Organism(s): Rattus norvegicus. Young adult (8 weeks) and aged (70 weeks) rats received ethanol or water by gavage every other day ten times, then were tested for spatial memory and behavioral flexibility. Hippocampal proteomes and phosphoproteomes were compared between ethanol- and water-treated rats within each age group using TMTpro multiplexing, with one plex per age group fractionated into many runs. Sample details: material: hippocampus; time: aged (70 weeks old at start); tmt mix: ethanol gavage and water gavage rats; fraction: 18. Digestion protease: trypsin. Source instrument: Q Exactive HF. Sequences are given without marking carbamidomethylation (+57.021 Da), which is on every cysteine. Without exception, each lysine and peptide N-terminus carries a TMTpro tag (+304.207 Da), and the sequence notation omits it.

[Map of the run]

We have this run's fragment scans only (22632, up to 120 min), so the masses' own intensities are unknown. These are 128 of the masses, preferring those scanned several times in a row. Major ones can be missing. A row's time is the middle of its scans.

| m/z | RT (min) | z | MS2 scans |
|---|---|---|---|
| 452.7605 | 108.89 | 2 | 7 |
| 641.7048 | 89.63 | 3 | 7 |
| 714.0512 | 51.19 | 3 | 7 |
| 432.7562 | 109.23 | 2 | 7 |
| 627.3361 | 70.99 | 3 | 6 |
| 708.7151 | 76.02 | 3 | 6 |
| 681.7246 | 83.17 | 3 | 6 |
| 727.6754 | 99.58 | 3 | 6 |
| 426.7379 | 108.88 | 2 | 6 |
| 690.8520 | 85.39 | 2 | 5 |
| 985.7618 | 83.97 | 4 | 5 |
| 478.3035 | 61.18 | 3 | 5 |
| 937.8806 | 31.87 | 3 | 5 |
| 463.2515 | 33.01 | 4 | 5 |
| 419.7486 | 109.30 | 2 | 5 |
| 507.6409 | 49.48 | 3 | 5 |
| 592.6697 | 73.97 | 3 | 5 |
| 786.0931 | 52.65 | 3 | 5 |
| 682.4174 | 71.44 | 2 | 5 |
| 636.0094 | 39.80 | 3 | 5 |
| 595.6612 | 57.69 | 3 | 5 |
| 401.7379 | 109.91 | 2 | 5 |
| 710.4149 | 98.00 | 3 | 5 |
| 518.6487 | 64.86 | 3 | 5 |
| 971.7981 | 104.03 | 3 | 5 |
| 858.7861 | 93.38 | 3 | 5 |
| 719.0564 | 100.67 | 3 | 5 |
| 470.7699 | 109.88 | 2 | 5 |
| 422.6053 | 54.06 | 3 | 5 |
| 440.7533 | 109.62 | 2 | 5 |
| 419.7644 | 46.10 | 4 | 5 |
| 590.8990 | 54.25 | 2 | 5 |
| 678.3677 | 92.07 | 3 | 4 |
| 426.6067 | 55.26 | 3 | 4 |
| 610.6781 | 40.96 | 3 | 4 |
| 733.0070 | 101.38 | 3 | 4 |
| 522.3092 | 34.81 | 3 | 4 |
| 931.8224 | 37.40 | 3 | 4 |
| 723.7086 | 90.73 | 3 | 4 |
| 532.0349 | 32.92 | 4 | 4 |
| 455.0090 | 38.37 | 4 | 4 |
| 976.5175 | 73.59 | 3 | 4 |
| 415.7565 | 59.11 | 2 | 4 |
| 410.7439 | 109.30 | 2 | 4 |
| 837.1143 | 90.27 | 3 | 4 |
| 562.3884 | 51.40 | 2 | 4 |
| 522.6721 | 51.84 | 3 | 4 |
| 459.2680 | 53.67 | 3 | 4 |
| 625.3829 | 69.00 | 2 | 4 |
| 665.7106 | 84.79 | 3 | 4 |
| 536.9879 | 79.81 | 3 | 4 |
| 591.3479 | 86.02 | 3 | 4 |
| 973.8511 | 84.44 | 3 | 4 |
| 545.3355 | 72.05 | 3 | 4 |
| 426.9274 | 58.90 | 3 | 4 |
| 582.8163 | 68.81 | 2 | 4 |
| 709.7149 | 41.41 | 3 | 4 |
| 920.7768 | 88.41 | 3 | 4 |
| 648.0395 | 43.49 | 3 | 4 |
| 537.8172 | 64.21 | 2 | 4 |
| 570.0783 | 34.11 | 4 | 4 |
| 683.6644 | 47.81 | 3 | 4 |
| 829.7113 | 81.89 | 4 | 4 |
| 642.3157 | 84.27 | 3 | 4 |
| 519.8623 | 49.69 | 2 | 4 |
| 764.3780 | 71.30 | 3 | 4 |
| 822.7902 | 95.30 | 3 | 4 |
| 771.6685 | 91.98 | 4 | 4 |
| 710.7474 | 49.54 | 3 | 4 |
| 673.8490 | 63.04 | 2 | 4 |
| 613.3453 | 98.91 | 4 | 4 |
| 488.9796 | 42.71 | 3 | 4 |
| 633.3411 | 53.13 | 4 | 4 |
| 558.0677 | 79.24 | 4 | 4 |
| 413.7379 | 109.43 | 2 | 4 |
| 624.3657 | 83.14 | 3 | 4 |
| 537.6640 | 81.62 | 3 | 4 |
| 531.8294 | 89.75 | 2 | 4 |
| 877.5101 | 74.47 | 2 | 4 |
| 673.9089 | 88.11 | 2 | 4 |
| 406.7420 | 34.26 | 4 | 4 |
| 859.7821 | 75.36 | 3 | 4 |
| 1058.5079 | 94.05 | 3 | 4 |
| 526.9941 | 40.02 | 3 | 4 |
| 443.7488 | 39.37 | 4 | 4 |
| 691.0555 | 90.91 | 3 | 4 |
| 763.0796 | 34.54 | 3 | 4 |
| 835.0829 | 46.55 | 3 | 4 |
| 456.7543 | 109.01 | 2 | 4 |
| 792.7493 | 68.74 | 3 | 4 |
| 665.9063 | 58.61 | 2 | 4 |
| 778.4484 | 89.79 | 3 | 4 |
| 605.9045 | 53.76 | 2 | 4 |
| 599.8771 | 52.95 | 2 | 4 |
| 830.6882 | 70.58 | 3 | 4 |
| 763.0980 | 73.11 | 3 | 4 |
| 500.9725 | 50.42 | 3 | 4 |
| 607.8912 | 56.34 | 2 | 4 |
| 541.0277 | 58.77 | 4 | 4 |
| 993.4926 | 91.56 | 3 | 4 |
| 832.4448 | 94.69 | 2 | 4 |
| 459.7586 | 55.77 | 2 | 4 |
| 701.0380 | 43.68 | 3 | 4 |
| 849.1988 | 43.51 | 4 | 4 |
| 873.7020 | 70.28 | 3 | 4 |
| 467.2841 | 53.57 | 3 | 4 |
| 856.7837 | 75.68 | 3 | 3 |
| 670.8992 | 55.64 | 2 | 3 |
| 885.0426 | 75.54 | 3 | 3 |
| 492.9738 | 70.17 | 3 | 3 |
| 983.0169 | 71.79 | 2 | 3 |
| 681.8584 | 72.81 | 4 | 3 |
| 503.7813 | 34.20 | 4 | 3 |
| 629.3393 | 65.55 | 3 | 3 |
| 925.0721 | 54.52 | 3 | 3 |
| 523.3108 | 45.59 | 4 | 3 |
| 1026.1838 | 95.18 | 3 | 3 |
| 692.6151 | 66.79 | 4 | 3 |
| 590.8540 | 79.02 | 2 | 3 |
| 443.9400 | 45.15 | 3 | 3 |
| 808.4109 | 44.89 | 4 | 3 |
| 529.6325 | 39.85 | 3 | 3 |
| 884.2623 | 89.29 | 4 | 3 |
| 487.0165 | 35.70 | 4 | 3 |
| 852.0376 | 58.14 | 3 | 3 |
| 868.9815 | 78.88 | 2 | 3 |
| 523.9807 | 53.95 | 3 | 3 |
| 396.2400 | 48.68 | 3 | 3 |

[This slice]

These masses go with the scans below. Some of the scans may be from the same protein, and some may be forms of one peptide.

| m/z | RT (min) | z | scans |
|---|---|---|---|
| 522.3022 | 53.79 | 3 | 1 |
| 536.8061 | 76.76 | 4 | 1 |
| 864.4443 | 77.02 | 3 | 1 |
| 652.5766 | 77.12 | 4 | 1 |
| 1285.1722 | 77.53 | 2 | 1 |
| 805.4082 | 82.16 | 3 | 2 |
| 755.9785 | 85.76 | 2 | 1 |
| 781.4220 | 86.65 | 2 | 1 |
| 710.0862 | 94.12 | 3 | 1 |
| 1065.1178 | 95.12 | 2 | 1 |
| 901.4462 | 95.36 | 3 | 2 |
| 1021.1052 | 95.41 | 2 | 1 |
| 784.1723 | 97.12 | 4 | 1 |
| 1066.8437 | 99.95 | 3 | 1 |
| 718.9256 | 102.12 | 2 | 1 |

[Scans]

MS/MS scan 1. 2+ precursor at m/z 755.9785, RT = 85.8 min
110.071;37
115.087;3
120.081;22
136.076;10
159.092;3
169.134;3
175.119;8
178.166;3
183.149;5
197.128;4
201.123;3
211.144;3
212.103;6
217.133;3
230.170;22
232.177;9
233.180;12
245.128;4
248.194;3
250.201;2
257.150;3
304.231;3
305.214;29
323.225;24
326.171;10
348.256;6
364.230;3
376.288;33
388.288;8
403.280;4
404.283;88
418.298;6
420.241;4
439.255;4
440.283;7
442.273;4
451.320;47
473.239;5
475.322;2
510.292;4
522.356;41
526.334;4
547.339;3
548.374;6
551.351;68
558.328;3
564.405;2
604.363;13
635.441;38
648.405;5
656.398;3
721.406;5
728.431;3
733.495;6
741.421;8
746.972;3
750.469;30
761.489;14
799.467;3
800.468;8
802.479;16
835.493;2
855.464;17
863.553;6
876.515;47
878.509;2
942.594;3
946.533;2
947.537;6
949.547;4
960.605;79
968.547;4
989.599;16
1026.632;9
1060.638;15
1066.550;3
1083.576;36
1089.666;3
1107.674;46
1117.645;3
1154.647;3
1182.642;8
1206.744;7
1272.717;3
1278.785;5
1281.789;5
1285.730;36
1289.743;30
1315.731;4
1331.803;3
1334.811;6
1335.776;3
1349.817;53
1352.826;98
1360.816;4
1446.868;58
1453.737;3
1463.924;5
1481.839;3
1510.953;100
Putative peptide: VFPIDLAK
Confidence: firm, 99%
Explained peaks:
- 1510.953: prec
- 404.283: b1
- 960.605: y6
- 551.351: b2
- 451.320: y1
- 876.515: b5
- 1107.674: y7
- 522.356: y2
- 635.441: y3
- 376.288: a1
- 750.469: y4
- 305.214: cleaved tag
- 120.081: immonium F
- 989.599: b6
- 1060.638: b7
- 761.489: b4
- 326.171: internal PID
- 863.553: y5
- 733.495: a4
- 473.239: internal FPID
- 648.405: b3
- 183.149: internal PI-CO
- 439.255: internal PIDL
- 510.292: internal PIDLA
- 245.128: internal FP
- 211.144: internal PI
- 942.594: y6-H2O
- 1089.666: y7-H2O
- 746.972: prec-H2O(2+)
- 217.133: internal FP-CO

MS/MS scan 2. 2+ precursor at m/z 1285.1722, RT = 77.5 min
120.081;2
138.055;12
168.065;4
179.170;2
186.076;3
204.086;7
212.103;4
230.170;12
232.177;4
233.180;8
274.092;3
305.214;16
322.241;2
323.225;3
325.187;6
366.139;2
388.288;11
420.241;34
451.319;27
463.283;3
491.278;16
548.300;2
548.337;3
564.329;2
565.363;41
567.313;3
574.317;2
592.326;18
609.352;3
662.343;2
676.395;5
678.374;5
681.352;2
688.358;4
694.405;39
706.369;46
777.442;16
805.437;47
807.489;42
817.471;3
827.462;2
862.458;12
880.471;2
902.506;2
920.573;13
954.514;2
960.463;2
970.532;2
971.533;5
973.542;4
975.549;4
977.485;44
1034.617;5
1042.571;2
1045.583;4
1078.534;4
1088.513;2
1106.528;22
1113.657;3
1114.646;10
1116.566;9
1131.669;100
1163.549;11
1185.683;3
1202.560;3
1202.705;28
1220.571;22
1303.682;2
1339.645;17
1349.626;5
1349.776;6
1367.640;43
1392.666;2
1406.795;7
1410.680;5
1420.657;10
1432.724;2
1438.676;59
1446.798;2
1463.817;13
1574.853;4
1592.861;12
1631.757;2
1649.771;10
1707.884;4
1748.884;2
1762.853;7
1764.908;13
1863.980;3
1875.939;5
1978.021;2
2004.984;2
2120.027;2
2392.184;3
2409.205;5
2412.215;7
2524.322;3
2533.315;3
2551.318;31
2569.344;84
Putative peptide: DATNVGDEGGFAPNILENK
Confidence: firm, 99%
Explained peaks:
- 1131.669: y7
- 2569.344: prec
- 1438.676: b12
- 805.437: b5
- 706.369: b4
- 977.485: b7
- 1367.640: b11
- 807.489: y4
- 565.363: y2
- 694.405: y3
- 420.241: b1
- 1202.705: y8
- 451.319: y1
- 1106.528: b8
- 1220.571: b10
- 592.326: b3
- 1339.645: a11
- 305.214: cleaved tag
- 777.442: a5
- 491.278: b2
- 1764.908: y14
- 1463.817: y11
- 920.573: y5
- 1592.861: y12
- 862.458: b6
- 1163.549: b9
- 1114.646: y7-NH3
- 1649.771: b14
- 1420.657: b12-H2O
- 1406.795: y10
- 1762.853: b15
- 1349.776: y9
- 325.187: internal PNI
- 1034.617: y6
- 678.374: a4
- 1410.680: a12
- 1875.939: b16
- 676.395: y3-H2O
- 1349.626: b11-H2O
- 688.358: b4-H2O
- 212.103: internal PN
- 1574.853: y12-H2O
- 1078.534: a8
- 1707.884: y13
- 1113.657: y7-H2O
- 1185.683: y8-NH3
- 463.283: a2
- 567.313: internal PNILE
- 1863.980: y15
- 548.337: y2-NH3
- 1202.560: b10-H2O
- 960.463: b7-NH3
- 2004.984: b17
- 1446.798: y11-NH3
- 681.352: internal PNILEN
- 120.081: immonium F
- 564.329: a3
- 1978.021: y16
- 574.317: b3-H2O
- 1088.513: b8-H2O
- 1631.757: b14-H2O

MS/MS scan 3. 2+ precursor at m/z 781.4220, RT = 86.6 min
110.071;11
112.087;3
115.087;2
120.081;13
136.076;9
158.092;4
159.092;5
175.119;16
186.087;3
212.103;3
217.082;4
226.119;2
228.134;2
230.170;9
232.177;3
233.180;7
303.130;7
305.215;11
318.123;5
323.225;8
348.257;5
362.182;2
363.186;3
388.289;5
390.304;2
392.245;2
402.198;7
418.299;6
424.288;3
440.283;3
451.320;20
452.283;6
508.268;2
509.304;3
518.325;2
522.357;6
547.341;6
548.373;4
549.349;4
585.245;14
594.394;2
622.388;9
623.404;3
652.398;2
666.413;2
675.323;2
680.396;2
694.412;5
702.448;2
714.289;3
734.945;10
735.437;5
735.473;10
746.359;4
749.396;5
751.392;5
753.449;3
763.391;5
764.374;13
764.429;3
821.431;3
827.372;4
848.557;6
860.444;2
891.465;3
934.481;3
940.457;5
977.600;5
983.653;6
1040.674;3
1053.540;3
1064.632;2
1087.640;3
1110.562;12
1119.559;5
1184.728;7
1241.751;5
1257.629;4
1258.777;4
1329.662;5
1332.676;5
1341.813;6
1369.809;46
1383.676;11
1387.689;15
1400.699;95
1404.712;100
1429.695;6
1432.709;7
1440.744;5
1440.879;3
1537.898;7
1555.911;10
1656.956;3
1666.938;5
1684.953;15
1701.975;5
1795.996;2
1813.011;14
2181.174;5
Putative peptide: FGLLLESYCR
Confidence: firm, 99%
Explained peaks:
- 175.119: y1
- 585.245: y4
- 120.081: immonium F
- 1110.562: y9
- 305.215: cleaved tag
- 735.473: b4
- 622.388: b3
- 136.076: immonium Y
- 452.283: b1
- 848.557: b5
- 977.600: b6
- 318.123: y2-NH3
- 940.457: y7
- 158.092: y1-NH3
- 827.372: y6
- 509.304: b2
- 714.289: y5
- 112.087: immonium R-NH3
- 424.288: a1
- 1053.540: y8
- 1064.632: b7
- 594.394: a3

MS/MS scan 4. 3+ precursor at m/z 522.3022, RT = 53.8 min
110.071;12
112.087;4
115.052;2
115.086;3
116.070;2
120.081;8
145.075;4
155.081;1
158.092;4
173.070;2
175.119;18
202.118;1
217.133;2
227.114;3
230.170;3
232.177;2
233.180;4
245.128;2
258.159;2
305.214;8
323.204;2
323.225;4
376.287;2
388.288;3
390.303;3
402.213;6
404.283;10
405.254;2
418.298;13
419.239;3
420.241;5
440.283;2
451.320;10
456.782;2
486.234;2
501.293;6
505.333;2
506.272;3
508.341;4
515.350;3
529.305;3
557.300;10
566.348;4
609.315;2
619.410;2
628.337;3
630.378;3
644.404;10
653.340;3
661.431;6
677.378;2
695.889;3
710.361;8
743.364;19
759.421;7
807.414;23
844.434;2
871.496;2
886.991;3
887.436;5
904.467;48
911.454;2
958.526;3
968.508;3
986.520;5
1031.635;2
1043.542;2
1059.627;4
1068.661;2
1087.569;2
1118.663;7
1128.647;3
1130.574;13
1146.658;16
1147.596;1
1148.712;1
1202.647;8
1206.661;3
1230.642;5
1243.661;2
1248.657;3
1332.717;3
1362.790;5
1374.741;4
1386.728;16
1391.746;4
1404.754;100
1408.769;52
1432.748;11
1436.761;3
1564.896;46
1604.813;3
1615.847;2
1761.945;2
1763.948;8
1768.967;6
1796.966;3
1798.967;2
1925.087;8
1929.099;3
Putative peptide: ISRPPGFSPFR
Confidence: firm, 99%
Explained peaks:
- 904.467: y8
- 1564.896: prec
- 807.414: y7
- 175.119: y1
- 1146.658: b8
- 418.298: b1
- 1130.574: y10-NH3
- 644.404: b3-NH3
- 710.361: y6
- 305.214: cleaved tag
- 120.081: immonium F
- 1118.663: a8
- 402.213: y3-NH3
- 661.431: b3
- 887.436: y8-NH3
- 112.087: immonium R-NH3
- 1059.627: b7
- 158.092: y1-NH3
- 1128.647: b8-H2O
- 506.272: y4
- 695.889: b10(2+)
- 653.340: y5
- 419.239: y3
- 390.303: a1
- 505.333: b2
- 1043.542: y9-NH3
- 1031.635: a7
- 245.128: y4-NH3(2+)
- 486.234: internal PPGFS
- 456.782: b6(2+)
- 1147.596: y10

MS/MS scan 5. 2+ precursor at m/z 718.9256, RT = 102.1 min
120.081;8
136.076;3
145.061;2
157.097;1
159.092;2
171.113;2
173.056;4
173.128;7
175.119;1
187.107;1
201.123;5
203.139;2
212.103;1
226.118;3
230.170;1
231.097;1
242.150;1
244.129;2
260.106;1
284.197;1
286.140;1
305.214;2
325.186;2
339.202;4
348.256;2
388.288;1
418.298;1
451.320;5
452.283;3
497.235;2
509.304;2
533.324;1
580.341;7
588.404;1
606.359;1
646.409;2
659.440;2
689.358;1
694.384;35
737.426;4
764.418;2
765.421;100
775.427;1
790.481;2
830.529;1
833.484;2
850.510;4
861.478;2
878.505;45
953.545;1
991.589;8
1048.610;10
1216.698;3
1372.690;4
Putative peptide: FGANAILGVSLA
Confidence: firm, 99%
Explained peaks:
- 765.421: b5
- 878.505: b6
- 694.384: b4
- 1048.610: b8
- 991.589: b7
- 120.081: immonium F
- 580.341: b3
- 173.128: internal SL-CO
- 201.123: internal SL
- 737.426: a5
- 850.510: a6
- 452.283: b1
- 226.118: internal GVS-H2O
- 1216.698: b10-H2O
- 244.129: internal GVS
- 305.214: cleaved tag
- 509.304: b2
- 171.113: internal LG
- 203.139: y2
- 861.478: b6-NH3
- 284.197: internal ILG
- 187.107: internal VS
- 157.097: internal GV

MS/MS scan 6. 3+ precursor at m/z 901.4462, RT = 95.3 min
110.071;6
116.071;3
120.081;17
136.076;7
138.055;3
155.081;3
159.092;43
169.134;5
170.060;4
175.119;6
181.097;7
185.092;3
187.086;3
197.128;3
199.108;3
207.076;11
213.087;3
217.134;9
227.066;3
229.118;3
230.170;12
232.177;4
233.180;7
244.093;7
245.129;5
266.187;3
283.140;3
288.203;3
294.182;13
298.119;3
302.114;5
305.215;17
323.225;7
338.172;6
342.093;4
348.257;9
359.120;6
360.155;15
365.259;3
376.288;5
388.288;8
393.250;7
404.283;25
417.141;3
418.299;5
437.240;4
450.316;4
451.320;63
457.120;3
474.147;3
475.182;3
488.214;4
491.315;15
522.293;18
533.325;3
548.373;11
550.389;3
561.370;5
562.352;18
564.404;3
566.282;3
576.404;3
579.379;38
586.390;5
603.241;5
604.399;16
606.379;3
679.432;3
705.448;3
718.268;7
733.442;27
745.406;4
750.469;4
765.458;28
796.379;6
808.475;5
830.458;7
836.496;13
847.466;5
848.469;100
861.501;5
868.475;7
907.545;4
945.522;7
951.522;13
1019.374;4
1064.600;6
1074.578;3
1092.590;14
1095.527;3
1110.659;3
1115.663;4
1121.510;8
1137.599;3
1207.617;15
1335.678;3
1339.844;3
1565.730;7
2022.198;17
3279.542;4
Putative peptide: VSIEDPFDQDDWDAWQK
Confidence: firm, 99%
Explained peaks:
- 848.469: b5
- 451.320: y1
- 159.092: immonium W
- 579.379: y2
- 765.458: y3
- 733.442: b4
- 404.283: b1
- 562.352: y2-NH3
- 120.081: immonium F
- 305.215: cleaved tag
- 604.399: b3
- 1207.617: b8
- 491.315: b2
- 360.155: internal DPF
- 1092.590: b7
- 836.496: y4
- 951.522: y5
- 217.134: internal PF-CO
- 718.268: internal PFDQDD
- 244.093: internal DQ
- 1565.730: b11
- 945.522: b6
- 830.458: b5-H2O
- 359.120: internal DQD
- 1064.600: a7
- 302.114: internal DW
- 561.370: y2-H2O
- 376.288: a1
- 603.241: internal PFDQD
- 245.129: internal PF
- 586.390: b3-H2O
- 488.214: internal PFDQ
- 474.147: internal DQDD
- 576.404: a3
- 705.448: a4
- 417.141: internal DDW
- 185.092: internal DP-CO
- 1335.678: b9
- 475.182: internal DPFD
- 1137.599: y6
- 1074.578: b7-H2O
- 213.087: internal DP

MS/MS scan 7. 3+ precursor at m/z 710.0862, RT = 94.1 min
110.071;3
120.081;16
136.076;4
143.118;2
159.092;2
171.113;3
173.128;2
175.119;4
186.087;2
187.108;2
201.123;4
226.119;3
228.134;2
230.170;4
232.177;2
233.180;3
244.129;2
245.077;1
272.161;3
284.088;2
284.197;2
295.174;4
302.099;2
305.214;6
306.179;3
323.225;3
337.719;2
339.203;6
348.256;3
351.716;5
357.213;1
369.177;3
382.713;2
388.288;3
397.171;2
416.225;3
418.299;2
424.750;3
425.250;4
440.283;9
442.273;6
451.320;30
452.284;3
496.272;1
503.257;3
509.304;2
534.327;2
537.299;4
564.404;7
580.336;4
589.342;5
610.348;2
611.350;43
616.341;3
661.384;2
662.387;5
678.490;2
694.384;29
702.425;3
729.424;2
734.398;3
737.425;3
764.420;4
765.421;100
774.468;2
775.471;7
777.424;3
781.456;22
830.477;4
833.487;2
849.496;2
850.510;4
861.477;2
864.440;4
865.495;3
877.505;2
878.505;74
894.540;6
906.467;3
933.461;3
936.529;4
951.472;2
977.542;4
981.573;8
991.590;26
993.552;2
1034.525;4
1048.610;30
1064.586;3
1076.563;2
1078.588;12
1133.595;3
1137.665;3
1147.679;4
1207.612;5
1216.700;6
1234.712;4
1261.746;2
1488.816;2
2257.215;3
Compared with scan 5, this peptide measures about 691.40 Da heavier. The peaks in common include scan 5's b1, b2, b3, b4, b5, b6, b7 and b8. Shifted by that mass: that scan's y2 to 894.540 (y5 here).
Putative peptide: FGANAILGVSLAVCK
Confidence: firm, 99%
Explained peaks:
- 765.421: b5
- 878.505: b6
- 611.350: y2
- 451.320: y1
- 1048.610: b8
- 694.384: b4
- 991.590: b7
- 781.456: y4
- 120.081: immonium F
- 981.573: y6
- 1216.700: b10-H2O
- 305.214: cleaved tag
- 894.540: y5
- 830.477: y14-NH3(2+)
- 1147.679: b9
- 1234.712: b10
- 580.336: b3
- 201.123: internal SL
- 850.510: a6
- 272.161: internal SLA
- 226.119: internal GVS-H2O
- 306.179: y2(2+)
- 737.425: a5
- 171.113: internal LG
- 1137.665: y8
- 452.284: b1
- 509.304: b2
- 143.118: internal LG-CO
- 877.505: y5-NH3
- 244.129: internal GVS
- 173.128: internal SL-CO
- 284.197: internal ILG
- 187.108: internal VS
- 186.087: internal AN
- 861.477: b6-NH3
- 357.213: internal LGVS

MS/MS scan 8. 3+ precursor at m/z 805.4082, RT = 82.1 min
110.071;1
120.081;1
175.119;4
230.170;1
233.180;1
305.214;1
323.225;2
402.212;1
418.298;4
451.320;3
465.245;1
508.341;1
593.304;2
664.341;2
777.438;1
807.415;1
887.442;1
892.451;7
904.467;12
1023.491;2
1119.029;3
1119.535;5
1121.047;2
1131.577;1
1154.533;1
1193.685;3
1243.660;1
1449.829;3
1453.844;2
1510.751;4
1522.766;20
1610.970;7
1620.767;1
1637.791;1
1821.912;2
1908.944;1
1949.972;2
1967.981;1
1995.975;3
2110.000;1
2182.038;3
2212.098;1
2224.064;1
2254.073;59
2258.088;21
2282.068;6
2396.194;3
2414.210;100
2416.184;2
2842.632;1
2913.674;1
Compared with scan 4, this peptide measures about 849.32 Da heavier. Shared peaks include that scan's y1, y7 and y8. Moved by the same mass: that scan's b3 to 1510.751 (b10 here), b7 to 1908.944 (b14 here), b8 to 1995.975 (b15 here).
Putative peptide: CQALDMMISRPPGFSPFR
Confidence: firm, 99%
Explained peaks:
- 2414.210: prec
- 1522.766: y13
- 904.467: y8
- 892.451: b5
- 1510.751: b10
- 175.119: y1
- 1995.975: b15
- 664.341: b3
- 1949.972: y17
- 1023.491: b6
- 593.304: b2
- 1821.912: y16
- 305.214: cleaved tag
- 1154.533: b7
- 1243.660: y11-NH3
- 887.442: y8-NH3
- 120.081: immonium F
- 1620.767: y14-NH3
- 807.415: y7
- 1908.944: b14
- 1967.981: a15
- 1637.791: y14
- 402.212: y3-NH3
- 465.245: b1

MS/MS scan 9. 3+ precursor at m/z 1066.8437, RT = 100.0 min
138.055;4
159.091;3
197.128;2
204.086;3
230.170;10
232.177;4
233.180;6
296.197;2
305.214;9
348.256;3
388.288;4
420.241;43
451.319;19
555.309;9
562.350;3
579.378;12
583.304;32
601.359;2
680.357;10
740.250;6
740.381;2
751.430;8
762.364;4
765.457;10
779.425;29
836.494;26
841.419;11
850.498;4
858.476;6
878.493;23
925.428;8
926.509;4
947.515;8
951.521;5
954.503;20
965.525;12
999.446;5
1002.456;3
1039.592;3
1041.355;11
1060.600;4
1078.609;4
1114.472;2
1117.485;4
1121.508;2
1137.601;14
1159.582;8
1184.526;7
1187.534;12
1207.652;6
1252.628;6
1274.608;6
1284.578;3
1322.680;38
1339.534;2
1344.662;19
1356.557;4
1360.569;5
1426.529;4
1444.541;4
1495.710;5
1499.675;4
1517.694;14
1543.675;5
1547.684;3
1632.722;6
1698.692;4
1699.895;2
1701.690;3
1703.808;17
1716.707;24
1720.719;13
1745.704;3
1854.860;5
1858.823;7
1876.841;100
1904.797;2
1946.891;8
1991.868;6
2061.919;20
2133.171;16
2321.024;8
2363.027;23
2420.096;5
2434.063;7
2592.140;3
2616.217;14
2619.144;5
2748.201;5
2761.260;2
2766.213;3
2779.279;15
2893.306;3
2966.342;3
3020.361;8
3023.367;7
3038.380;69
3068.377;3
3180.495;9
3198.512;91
Compared with scan 6, the neutral mass is about 496.19 Da heavier. The peaks in common include that scan's y1, y2, y3, y4, y5 and y6. Shifted by that mass: that scan's b11 to 2061.919 (b15 here).
Putative peptide: DYPVVSIEDPFDQDDWDAWQK with a sodium ion in place of a proton (+21.982 Da) (unlocalised)
Confidence: good, 90%
Explained peaks:
- 1876.841: y12
- 3198.512: prec
- 420.241: b1
- 1322.680: b9
- 583.304: b2
- 779.425: b4
- 836.494: y4
- 2363.027: b17
- 878.493: b5
- 2061.919: b15
- 451.319: y1
- 2779.279: y20
- 1517.694: y9
- 1137.601: y6
- 2616.217: y19
- 579.378: y2
- 965.525: b6
- 765.457: y3
- 680.357: b3
- 305.214: cleaved tag
- 555.309: a2
- 1946.891: b14
- 947.515: b6-H2O
- 2321.024: y16
- 751.430: a4
- 1858.823: y12-H2O
- 2434.063: b18
- 1207.652: b8
- 1252.628: y7
- 1991.868: y13
- 740.250: internal PFDQD(+21.98)D
- 1632.722: y10
- 2748.201: b20
- 951.521: y5
- 2420.096: y17
- 1060.600: b7-H2O
- 1499.675: y9-H2O
- 850.498: a5
- 1078.609: b7
- 562.350: y2-NH3
- 159.091: immonium W
- 197.128: internal PV
- 2761.260: y20-H2O
- 296.197: internal PVV

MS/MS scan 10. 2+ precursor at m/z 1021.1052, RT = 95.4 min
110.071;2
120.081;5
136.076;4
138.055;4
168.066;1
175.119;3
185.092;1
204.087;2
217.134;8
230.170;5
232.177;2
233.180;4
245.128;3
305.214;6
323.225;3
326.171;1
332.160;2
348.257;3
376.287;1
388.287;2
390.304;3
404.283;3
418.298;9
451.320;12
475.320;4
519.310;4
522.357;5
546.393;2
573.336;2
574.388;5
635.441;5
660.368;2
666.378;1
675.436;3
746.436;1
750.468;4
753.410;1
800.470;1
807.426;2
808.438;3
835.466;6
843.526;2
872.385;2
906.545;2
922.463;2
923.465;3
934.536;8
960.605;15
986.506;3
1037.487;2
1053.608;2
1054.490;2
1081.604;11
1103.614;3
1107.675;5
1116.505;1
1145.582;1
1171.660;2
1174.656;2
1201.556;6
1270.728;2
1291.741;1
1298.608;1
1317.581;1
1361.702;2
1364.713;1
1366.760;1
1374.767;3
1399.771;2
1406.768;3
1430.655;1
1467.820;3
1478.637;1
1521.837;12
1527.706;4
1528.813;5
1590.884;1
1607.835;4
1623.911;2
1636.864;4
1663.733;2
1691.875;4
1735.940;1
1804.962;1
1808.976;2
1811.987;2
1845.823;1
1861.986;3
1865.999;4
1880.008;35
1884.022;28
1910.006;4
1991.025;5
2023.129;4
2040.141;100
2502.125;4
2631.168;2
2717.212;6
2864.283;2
Against scan 1, the neutral mass is about 530.25 Da heavier. The peaks in common include that scan's y1, y2, y3, y4, y6 and y7. Moved by the same mass: scan 1's b1 to 934.536 (b6 here), b2 to 1081.604 (b7 here), b4 to 1291.741 (b9 here), b5 to 1406.768 (b10 here), b7 to 1590.884 (b12 here).
Putative peptide: IGVTCVFPIDLAK
Confidence: firm, 99%
Explained peaks:
- 960.605: y6
- 451.320: y1
- 1081.604: b7
- 418.298: b1
- 934.536: b6
- 305.214: cleaved tag
- 835.466: b5
- 1107.675: y7
- 635.441: y3
- 120.081: immonium F
- 574.388: b3
- 522.357: y2
- 750.468: y4
- 475.320: b2
- 675.436: b4
- 1406.768: b10
- 390.304: a1
- 1467.820: y10
- 1623.911: y12
- 1053.608: a7
- 546.393: a3
- 906.545: a6
- 1291.741: b9
- 1366.760: y9
- 1590.884: b12
- 326.171: internal PID

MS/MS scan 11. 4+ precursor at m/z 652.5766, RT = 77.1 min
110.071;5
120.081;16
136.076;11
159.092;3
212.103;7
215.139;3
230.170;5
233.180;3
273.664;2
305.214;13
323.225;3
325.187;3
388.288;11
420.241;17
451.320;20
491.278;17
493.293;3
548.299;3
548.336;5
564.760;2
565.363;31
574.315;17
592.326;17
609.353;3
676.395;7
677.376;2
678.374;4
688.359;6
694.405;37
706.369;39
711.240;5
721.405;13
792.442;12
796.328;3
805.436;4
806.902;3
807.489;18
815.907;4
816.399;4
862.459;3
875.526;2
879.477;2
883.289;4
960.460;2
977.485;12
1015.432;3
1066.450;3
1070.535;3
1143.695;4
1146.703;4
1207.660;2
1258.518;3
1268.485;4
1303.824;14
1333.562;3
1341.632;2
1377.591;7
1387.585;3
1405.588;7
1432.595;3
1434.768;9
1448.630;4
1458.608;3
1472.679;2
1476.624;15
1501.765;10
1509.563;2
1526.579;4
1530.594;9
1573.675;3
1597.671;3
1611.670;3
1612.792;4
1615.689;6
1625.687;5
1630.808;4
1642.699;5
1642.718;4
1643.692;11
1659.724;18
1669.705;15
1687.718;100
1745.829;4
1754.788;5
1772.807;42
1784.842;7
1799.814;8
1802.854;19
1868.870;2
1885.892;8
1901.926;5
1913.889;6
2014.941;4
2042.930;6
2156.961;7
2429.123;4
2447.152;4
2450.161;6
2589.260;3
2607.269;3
Relative to scan 2, the neutral mass is about 37.95 Da heavier. Recurring here: scan 2's b4, b5, b6, b7, y1, y2, y3 and y4. Shifted by that mass: that scan's b10 to 1258.518, b11 to 1405.588, b12 to 1476.624, b14 to 1687.718, b16 to 1913.889.
Putative peptide: DATNVGDEGGFAPNILENK with a calcium ion in place of two protons (+37.947 Da) (unlocalised)
Confidence: good, 90%
Explained peaks:
- 1687.718: b14
- 706.369: b4
- 694.405: y3
- 565.363: y2
- 451.320: y1
- 1802.854: y14
- 807.489: y4
- 1659.724: a14
- 491.278: b2
- 574.315: b3-H2O
- 592.326: b3
- 420.241: b1
- 120.081: immonium F
- 1669.705: b14-H2O
- 1476.624: b12
- 305.214: cleaved tag
- 977.485: b7
- 1885.892: a16
- 1405.588: b11
- 212.103: internal PN
- 1377.591: a11
- 1784.842: y14-H2O
- 2156.961: b18
- 676.395: y3-H2O
- 688.359: b4-H2O
- 2042.930: b17
- 1913.889: b16
- 548.336: y2-NH3
- 1901.926: y15
- 2014.941: a17
- 815.907: y12(2+)
- 1630.808: y12
- 678.374: a4
- 1448.630: a12
- 805.436: b5
- 1745.829: y13
- 1612.792: y12-H2O
- 1573.675: b13
- 806.902: y12-H2O(2+)
- 2607.269: prec
- 862.459: b6
- 325.187: internal PNI
- 1258.518: b10
- 1387.585: b11-H2O
- 1458.608: b12-H2O
- 677.376: y3-NH3
- 960.460: b7-NH3

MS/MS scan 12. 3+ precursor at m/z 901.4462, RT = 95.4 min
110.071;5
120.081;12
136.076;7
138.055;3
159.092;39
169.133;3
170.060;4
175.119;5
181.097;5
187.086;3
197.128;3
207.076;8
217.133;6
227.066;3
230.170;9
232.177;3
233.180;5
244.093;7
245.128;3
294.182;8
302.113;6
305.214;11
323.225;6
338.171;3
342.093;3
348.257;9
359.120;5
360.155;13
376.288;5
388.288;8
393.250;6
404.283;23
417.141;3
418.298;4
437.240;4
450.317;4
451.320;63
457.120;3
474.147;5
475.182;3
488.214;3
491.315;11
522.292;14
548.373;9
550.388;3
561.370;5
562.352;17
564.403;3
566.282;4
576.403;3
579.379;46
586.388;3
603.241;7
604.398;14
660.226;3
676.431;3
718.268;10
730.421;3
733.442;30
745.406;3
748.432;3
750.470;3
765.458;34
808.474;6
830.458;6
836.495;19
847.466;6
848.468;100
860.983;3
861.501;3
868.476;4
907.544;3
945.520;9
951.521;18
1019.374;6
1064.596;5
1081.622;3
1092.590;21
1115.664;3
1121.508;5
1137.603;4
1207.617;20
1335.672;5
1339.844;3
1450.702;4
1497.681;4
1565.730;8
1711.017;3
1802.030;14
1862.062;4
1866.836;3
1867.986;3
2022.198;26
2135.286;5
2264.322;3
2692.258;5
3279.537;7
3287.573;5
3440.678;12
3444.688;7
Same precursor as scan 6 and at about the same time. The peaks in common include scan 6's b9, b11, y1, y2, y3, y4, y5 and y6.
Putative peptide: VSIEDPFDQDDWDAWQK
Confidence: firm, 99%
Explained peaks:
- 848.468: b5
- 451.320: y1
- 579.379: y2
- 159.092: immonium W
- 765.458: y3
- 733.442: b4
- 404.283: b1
- 1092.590: b7
- 1207.617: b8
- 836.495: y4
- 951.521: y5
- 562.352: y2-NH3
- 604.398: b3
- 360.155: internal DPF
- 120.081: immonium F
- 305.214: cleaved tag
- 491.315: b2
- 718.268: internal PFDQDD
- 945.520: b6
- 1565.730: b11
- 244.093: internal DQ
- 603.241: internal PFDQD
- 217.133: internal PF-CO
- 830.458: b5-H2O
- 302.113: internal DW
- 1064.596: a7
- 359.120: internal DQD
- 474.147: internal DQDD
- 1335.672: b9
- 376.288: a1
- 561.370: y2-H2O
- 1137.603: y6
- 1450.702: b10
- 245.128: internal PF
- 475.182: internal DPFD
- 488.214: internal PFDQ
- 576.403: a3
- 586.388: b3-H2O
- 417.141: internal DDW
- 1866.836: b13
- 748.432: y3-NH3

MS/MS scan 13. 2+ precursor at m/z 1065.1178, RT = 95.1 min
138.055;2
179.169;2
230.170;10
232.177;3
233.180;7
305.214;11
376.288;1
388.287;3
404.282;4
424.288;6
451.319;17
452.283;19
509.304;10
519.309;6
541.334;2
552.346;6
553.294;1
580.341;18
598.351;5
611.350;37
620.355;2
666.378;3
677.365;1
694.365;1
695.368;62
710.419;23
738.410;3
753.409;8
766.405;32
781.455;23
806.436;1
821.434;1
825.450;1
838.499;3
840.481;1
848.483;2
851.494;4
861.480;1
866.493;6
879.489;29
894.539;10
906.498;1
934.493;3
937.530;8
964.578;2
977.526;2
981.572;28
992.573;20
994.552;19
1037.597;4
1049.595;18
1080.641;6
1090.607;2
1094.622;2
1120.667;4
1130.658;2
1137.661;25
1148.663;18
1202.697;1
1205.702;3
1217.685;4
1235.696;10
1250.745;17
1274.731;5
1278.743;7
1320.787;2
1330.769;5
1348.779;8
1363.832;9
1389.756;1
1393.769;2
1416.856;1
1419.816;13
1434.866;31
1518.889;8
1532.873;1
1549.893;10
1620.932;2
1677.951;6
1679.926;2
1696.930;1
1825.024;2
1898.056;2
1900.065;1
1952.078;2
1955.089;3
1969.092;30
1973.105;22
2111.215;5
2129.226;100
Compared with scan 7, this peptide measures about 0.98 Da heavier. Shared peaks include scan 7's b2, b3, y1, y2, y4, y5, y6 and y8. Shifted by that mass: that scan's b4 to 695.368, b5 to 766.405, b6 to 879.489, b7 to 992.573, b8 to 1049.595.
Putative peptide: FGAN(+0.98)AILGVSLAVCK
Confidence: firm, 99%
Explained peaks:
- 2129.226: prec
- 695.368: b4
- 611.350: y2
- 766.405: b5
- 1434.866: y11
- 879.489: b6
- 981.572: y6
- 1137.661: y8
- 710.419: y3
- 781.455: y4
- 992.573: b7
- 452.283: b1
- 580.341: b3
- 1148.663: b9
- 1049.595: b8
- 1250.745: y9
- 451.319: y1
- 1419.816: b12
- 305.214: cleaved tag
- 1549.893: y12
- 1235.696: b10
- 509.304: b2
- 894.539: y5
- 1363.832: y10
- 1518.889: b13
- 1348.779: b11
- 1677.951: y14
- 552.346: a3
- 424.288: a1
- 1080.641: y7
- 1330.769: b11-H2O
- 1217.685: b10-H2O
- 1120.667: a9
- 851.494: a6
- 738.410: a5
- 964.578: a7
- 1130.658: b9-H2O
- 1620.932: y13
- 1320.787: a11
- 1416.856: y11-H2O
- 1532.873: y12-NH3
- 861.480: b6-H2O

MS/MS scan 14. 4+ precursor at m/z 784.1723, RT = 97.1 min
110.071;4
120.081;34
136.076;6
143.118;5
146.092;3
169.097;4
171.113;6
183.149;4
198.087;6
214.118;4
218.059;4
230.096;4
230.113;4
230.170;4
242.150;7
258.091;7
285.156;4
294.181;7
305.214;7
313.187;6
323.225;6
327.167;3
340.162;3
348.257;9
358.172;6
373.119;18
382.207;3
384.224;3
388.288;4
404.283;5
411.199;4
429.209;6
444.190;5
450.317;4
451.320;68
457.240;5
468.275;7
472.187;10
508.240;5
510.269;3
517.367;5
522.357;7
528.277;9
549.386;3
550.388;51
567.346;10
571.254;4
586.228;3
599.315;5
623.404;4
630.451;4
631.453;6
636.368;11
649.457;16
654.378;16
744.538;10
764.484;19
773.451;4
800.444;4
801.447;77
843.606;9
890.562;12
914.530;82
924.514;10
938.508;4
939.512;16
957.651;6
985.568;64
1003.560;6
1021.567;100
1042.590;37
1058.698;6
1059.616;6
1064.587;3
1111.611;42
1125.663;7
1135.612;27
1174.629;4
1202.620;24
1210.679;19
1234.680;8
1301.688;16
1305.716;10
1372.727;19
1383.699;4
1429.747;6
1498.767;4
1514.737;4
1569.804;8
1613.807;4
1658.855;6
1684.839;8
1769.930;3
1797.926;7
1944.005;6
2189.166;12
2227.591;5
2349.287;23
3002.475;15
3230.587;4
Putative peptide: YVSFLAGCVAGSAAAVAVNPCDVVK
Confidence: firm, 99%
Explained peaks:
- 1021.567: y6
- 914.530: b5
- 801.447: b4
- 451.320: y1
- 985.568: b6
- 550.388: y2
- 1042.590: b7
- 120.081: immonium F
- 1135.612: y7
- 1202.620: b8
- 764.484: y4
- 1372.727: b10
- 373.119: internal PCD
- 654.378: b3
- 649.457: y3
- 1301.688: b9
- 636.368: b3-H2O
- 567.346: b2
- 924.514: y5
- 472.187: internal PCDV
- 1305.716: y9
- 1569.804: b13-H2O
- 1234.680: y8
- 258.091: internal PC
- 242.150: internal LAG
- 468.275: b1
- 305.214: cleaved tag
- 136.076: immonium Y
- 171.113: internal VA
- 1429.747: b11
- 1658.855: b14
- 1003.560: y6-H2O
- 313.187: internal AAAV
- 143.118: internal VA-CO
- 800.444: y13-H2O(2+)
- 285.156: internal AVN
- 214.118: internal VN
- 571.254: internal PCDVV
- 218.059: internal GC
- 1174.629: a8
- 1498.767: b12-H2O
- 230.113: internal SAA
- 230.096: internal PC-CO
- 773.451: a4
- 382.207: internal AVNP
- 384.224: internal VAVN

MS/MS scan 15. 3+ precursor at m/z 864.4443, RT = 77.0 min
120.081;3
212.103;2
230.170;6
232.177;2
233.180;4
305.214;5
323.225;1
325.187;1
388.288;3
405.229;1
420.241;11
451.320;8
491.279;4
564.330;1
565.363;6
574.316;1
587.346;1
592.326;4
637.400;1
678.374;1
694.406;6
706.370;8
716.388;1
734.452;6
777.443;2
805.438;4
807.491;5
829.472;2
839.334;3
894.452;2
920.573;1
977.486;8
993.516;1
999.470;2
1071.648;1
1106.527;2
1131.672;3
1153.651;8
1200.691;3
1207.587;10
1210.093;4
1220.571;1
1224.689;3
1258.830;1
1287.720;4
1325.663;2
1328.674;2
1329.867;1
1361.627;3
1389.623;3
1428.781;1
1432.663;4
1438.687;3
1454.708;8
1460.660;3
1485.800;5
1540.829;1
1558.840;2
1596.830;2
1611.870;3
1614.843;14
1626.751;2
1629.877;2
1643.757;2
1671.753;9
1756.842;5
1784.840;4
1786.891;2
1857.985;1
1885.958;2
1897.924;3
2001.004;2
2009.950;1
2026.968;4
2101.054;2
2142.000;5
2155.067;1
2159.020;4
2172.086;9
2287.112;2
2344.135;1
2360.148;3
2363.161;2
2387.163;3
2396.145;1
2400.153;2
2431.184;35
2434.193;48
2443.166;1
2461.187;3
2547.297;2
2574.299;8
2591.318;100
Putative peptide: no peptide assigned

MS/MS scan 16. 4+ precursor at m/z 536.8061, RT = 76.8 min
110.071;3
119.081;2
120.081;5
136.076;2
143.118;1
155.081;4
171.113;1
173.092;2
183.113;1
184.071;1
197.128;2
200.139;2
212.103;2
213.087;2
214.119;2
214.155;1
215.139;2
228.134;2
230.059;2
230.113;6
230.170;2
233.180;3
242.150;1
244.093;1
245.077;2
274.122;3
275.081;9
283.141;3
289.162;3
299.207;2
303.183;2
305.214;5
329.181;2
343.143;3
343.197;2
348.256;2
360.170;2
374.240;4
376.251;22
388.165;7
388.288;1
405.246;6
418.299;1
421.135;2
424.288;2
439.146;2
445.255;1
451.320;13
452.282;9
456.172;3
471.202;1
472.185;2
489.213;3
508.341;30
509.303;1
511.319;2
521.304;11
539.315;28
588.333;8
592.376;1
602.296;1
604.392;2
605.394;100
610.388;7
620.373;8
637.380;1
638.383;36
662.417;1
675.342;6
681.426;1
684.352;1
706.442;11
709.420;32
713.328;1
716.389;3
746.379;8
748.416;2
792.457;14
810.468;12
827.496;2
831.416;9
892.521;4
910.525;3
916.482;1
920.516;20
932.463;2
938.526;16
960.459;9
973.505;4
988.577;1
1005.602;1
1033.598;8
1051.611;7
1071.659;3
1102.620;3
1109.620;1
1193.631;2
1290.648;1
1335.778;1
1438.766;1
Putative peptide: FSVATQICNITPGK
Confidence: firm, 99%
Explained peaks:
- 605.394: y3
- 638.383: b3
- 709.420: b4
- 508.341: y2
- 539.315: b2
- 920.516: b6-H2O
- 938.526: b6
- 792.457: b5-H2O
- 451.320: y1
- 810.468: b5
- 706.442: y4
- 521.304: b2-H2O
- 275.081: internal CN
- 452.282: b1
- 1033.598: b7-H2O
- 620.373: b3-H2O
- 388.165: internal ICN
- 1051.611: b7
- 610.388: a3
- 230.113: internal TQ
- 305.214: cleaved tag
- 120.081: immonium F
- 155.081: internal PG
- 910.525: a6
- 274.122: internal IC
- 489.213: internal CNIT
- 173.092: internal AT
- 228.134: internal NI
- 212.103: internal TQ-H2O
- 215.139: internal IT
- 329.181: internal NIT
- 197.128: internal IT-H2O
- 511.319: a2
- 200.139: internal NI-CO
- 1193.631: b8-H2O
- 343.197: internal TQI
- 424.288: a1
- 1438.766: b10
- 171.113: internal VA
- 214.155: internal QI-CO
- 143.118: internal VA-CO
- 242.150: internal QI
- 681.426: a4

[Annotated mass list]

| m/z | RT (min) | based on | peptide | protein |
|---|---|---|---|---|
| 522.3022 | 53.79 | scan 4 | ISRPPGFSPFR | Map1 (or a close relative) |
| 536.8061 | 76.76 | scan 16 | FSVATQICNITPGK | Map1 (or a close relative) |
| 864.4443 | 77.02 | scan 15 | unlabelled | - |
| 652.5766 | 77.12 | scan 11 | DATNVGDEGGFAPNILENK + a calcium ion in place of two protons (+37.947 Da) (site open) | Eno1 |
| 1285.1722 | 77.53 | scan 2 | DATNVGDEGGFAPNILENK | Eno1 |
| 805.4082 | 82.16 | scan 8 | CQALDMMISRPPGFSPFR | Map1 (or a close relative) |
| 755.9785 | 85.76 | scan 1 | VFPIDLAK | Slc25a22 (or a close relative) |
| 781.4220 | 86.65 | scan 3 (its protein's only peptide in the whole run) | FGLLLESYCR | Pik3ca (rests on one peptide) |
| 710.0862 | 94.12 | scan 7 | FGANAILGVSLAVCK | Eno1 (or a close relative) |
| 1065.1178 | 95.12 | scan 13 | FGAN(+0.98)AILGVSLAVCK | Eno1 (or a close relative) |
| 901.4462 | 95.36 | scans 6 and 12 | VSIEDPFDQDDWDAWQK | Eno1 |
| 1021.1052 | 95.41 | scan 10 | IGVTCVFPIDLAK | Slc25a22 |
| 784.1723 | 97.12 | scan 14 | YVSFLAGCVAGSAAAVAVNPCDVVK | Slc25a22 |
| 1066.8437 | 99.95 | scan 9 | DYPVVSIEDPFDQDDWDAWQK, carrying a sodium ion in place of a proton (+21.982 Da) at an undetermined site | Eno1 |
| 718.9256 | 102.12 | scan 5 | FGANAILGVSLA | Eno1 (or a close relative) |

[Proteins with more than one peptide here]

- Scans 1, 10 and 14: 3 peptides of Mitochondrial glutamate carrier 1 (Slc25a22, A0A0G2K5L2). These scans cover residues 21-33 and 226-250 of its 323 residues. 1 of the peptides could also come from a close relative.
- Scans 2, 5, 6, 7, 9, 11, 12 and 13: 5 peptides of Alpha-enolase (Eno1, P04764). These scans cover residues 106-120, 203-221 and 286-306 of its 434 residues. 2 of the peptides could also come from a close relative.
- Scans 4, 8 and 16: 3 peptides of T-kininogen 1 (Map1, P01048). These scans cover residues 118-131 and 369-386 of its 430 residues. Each could also come from a close relative.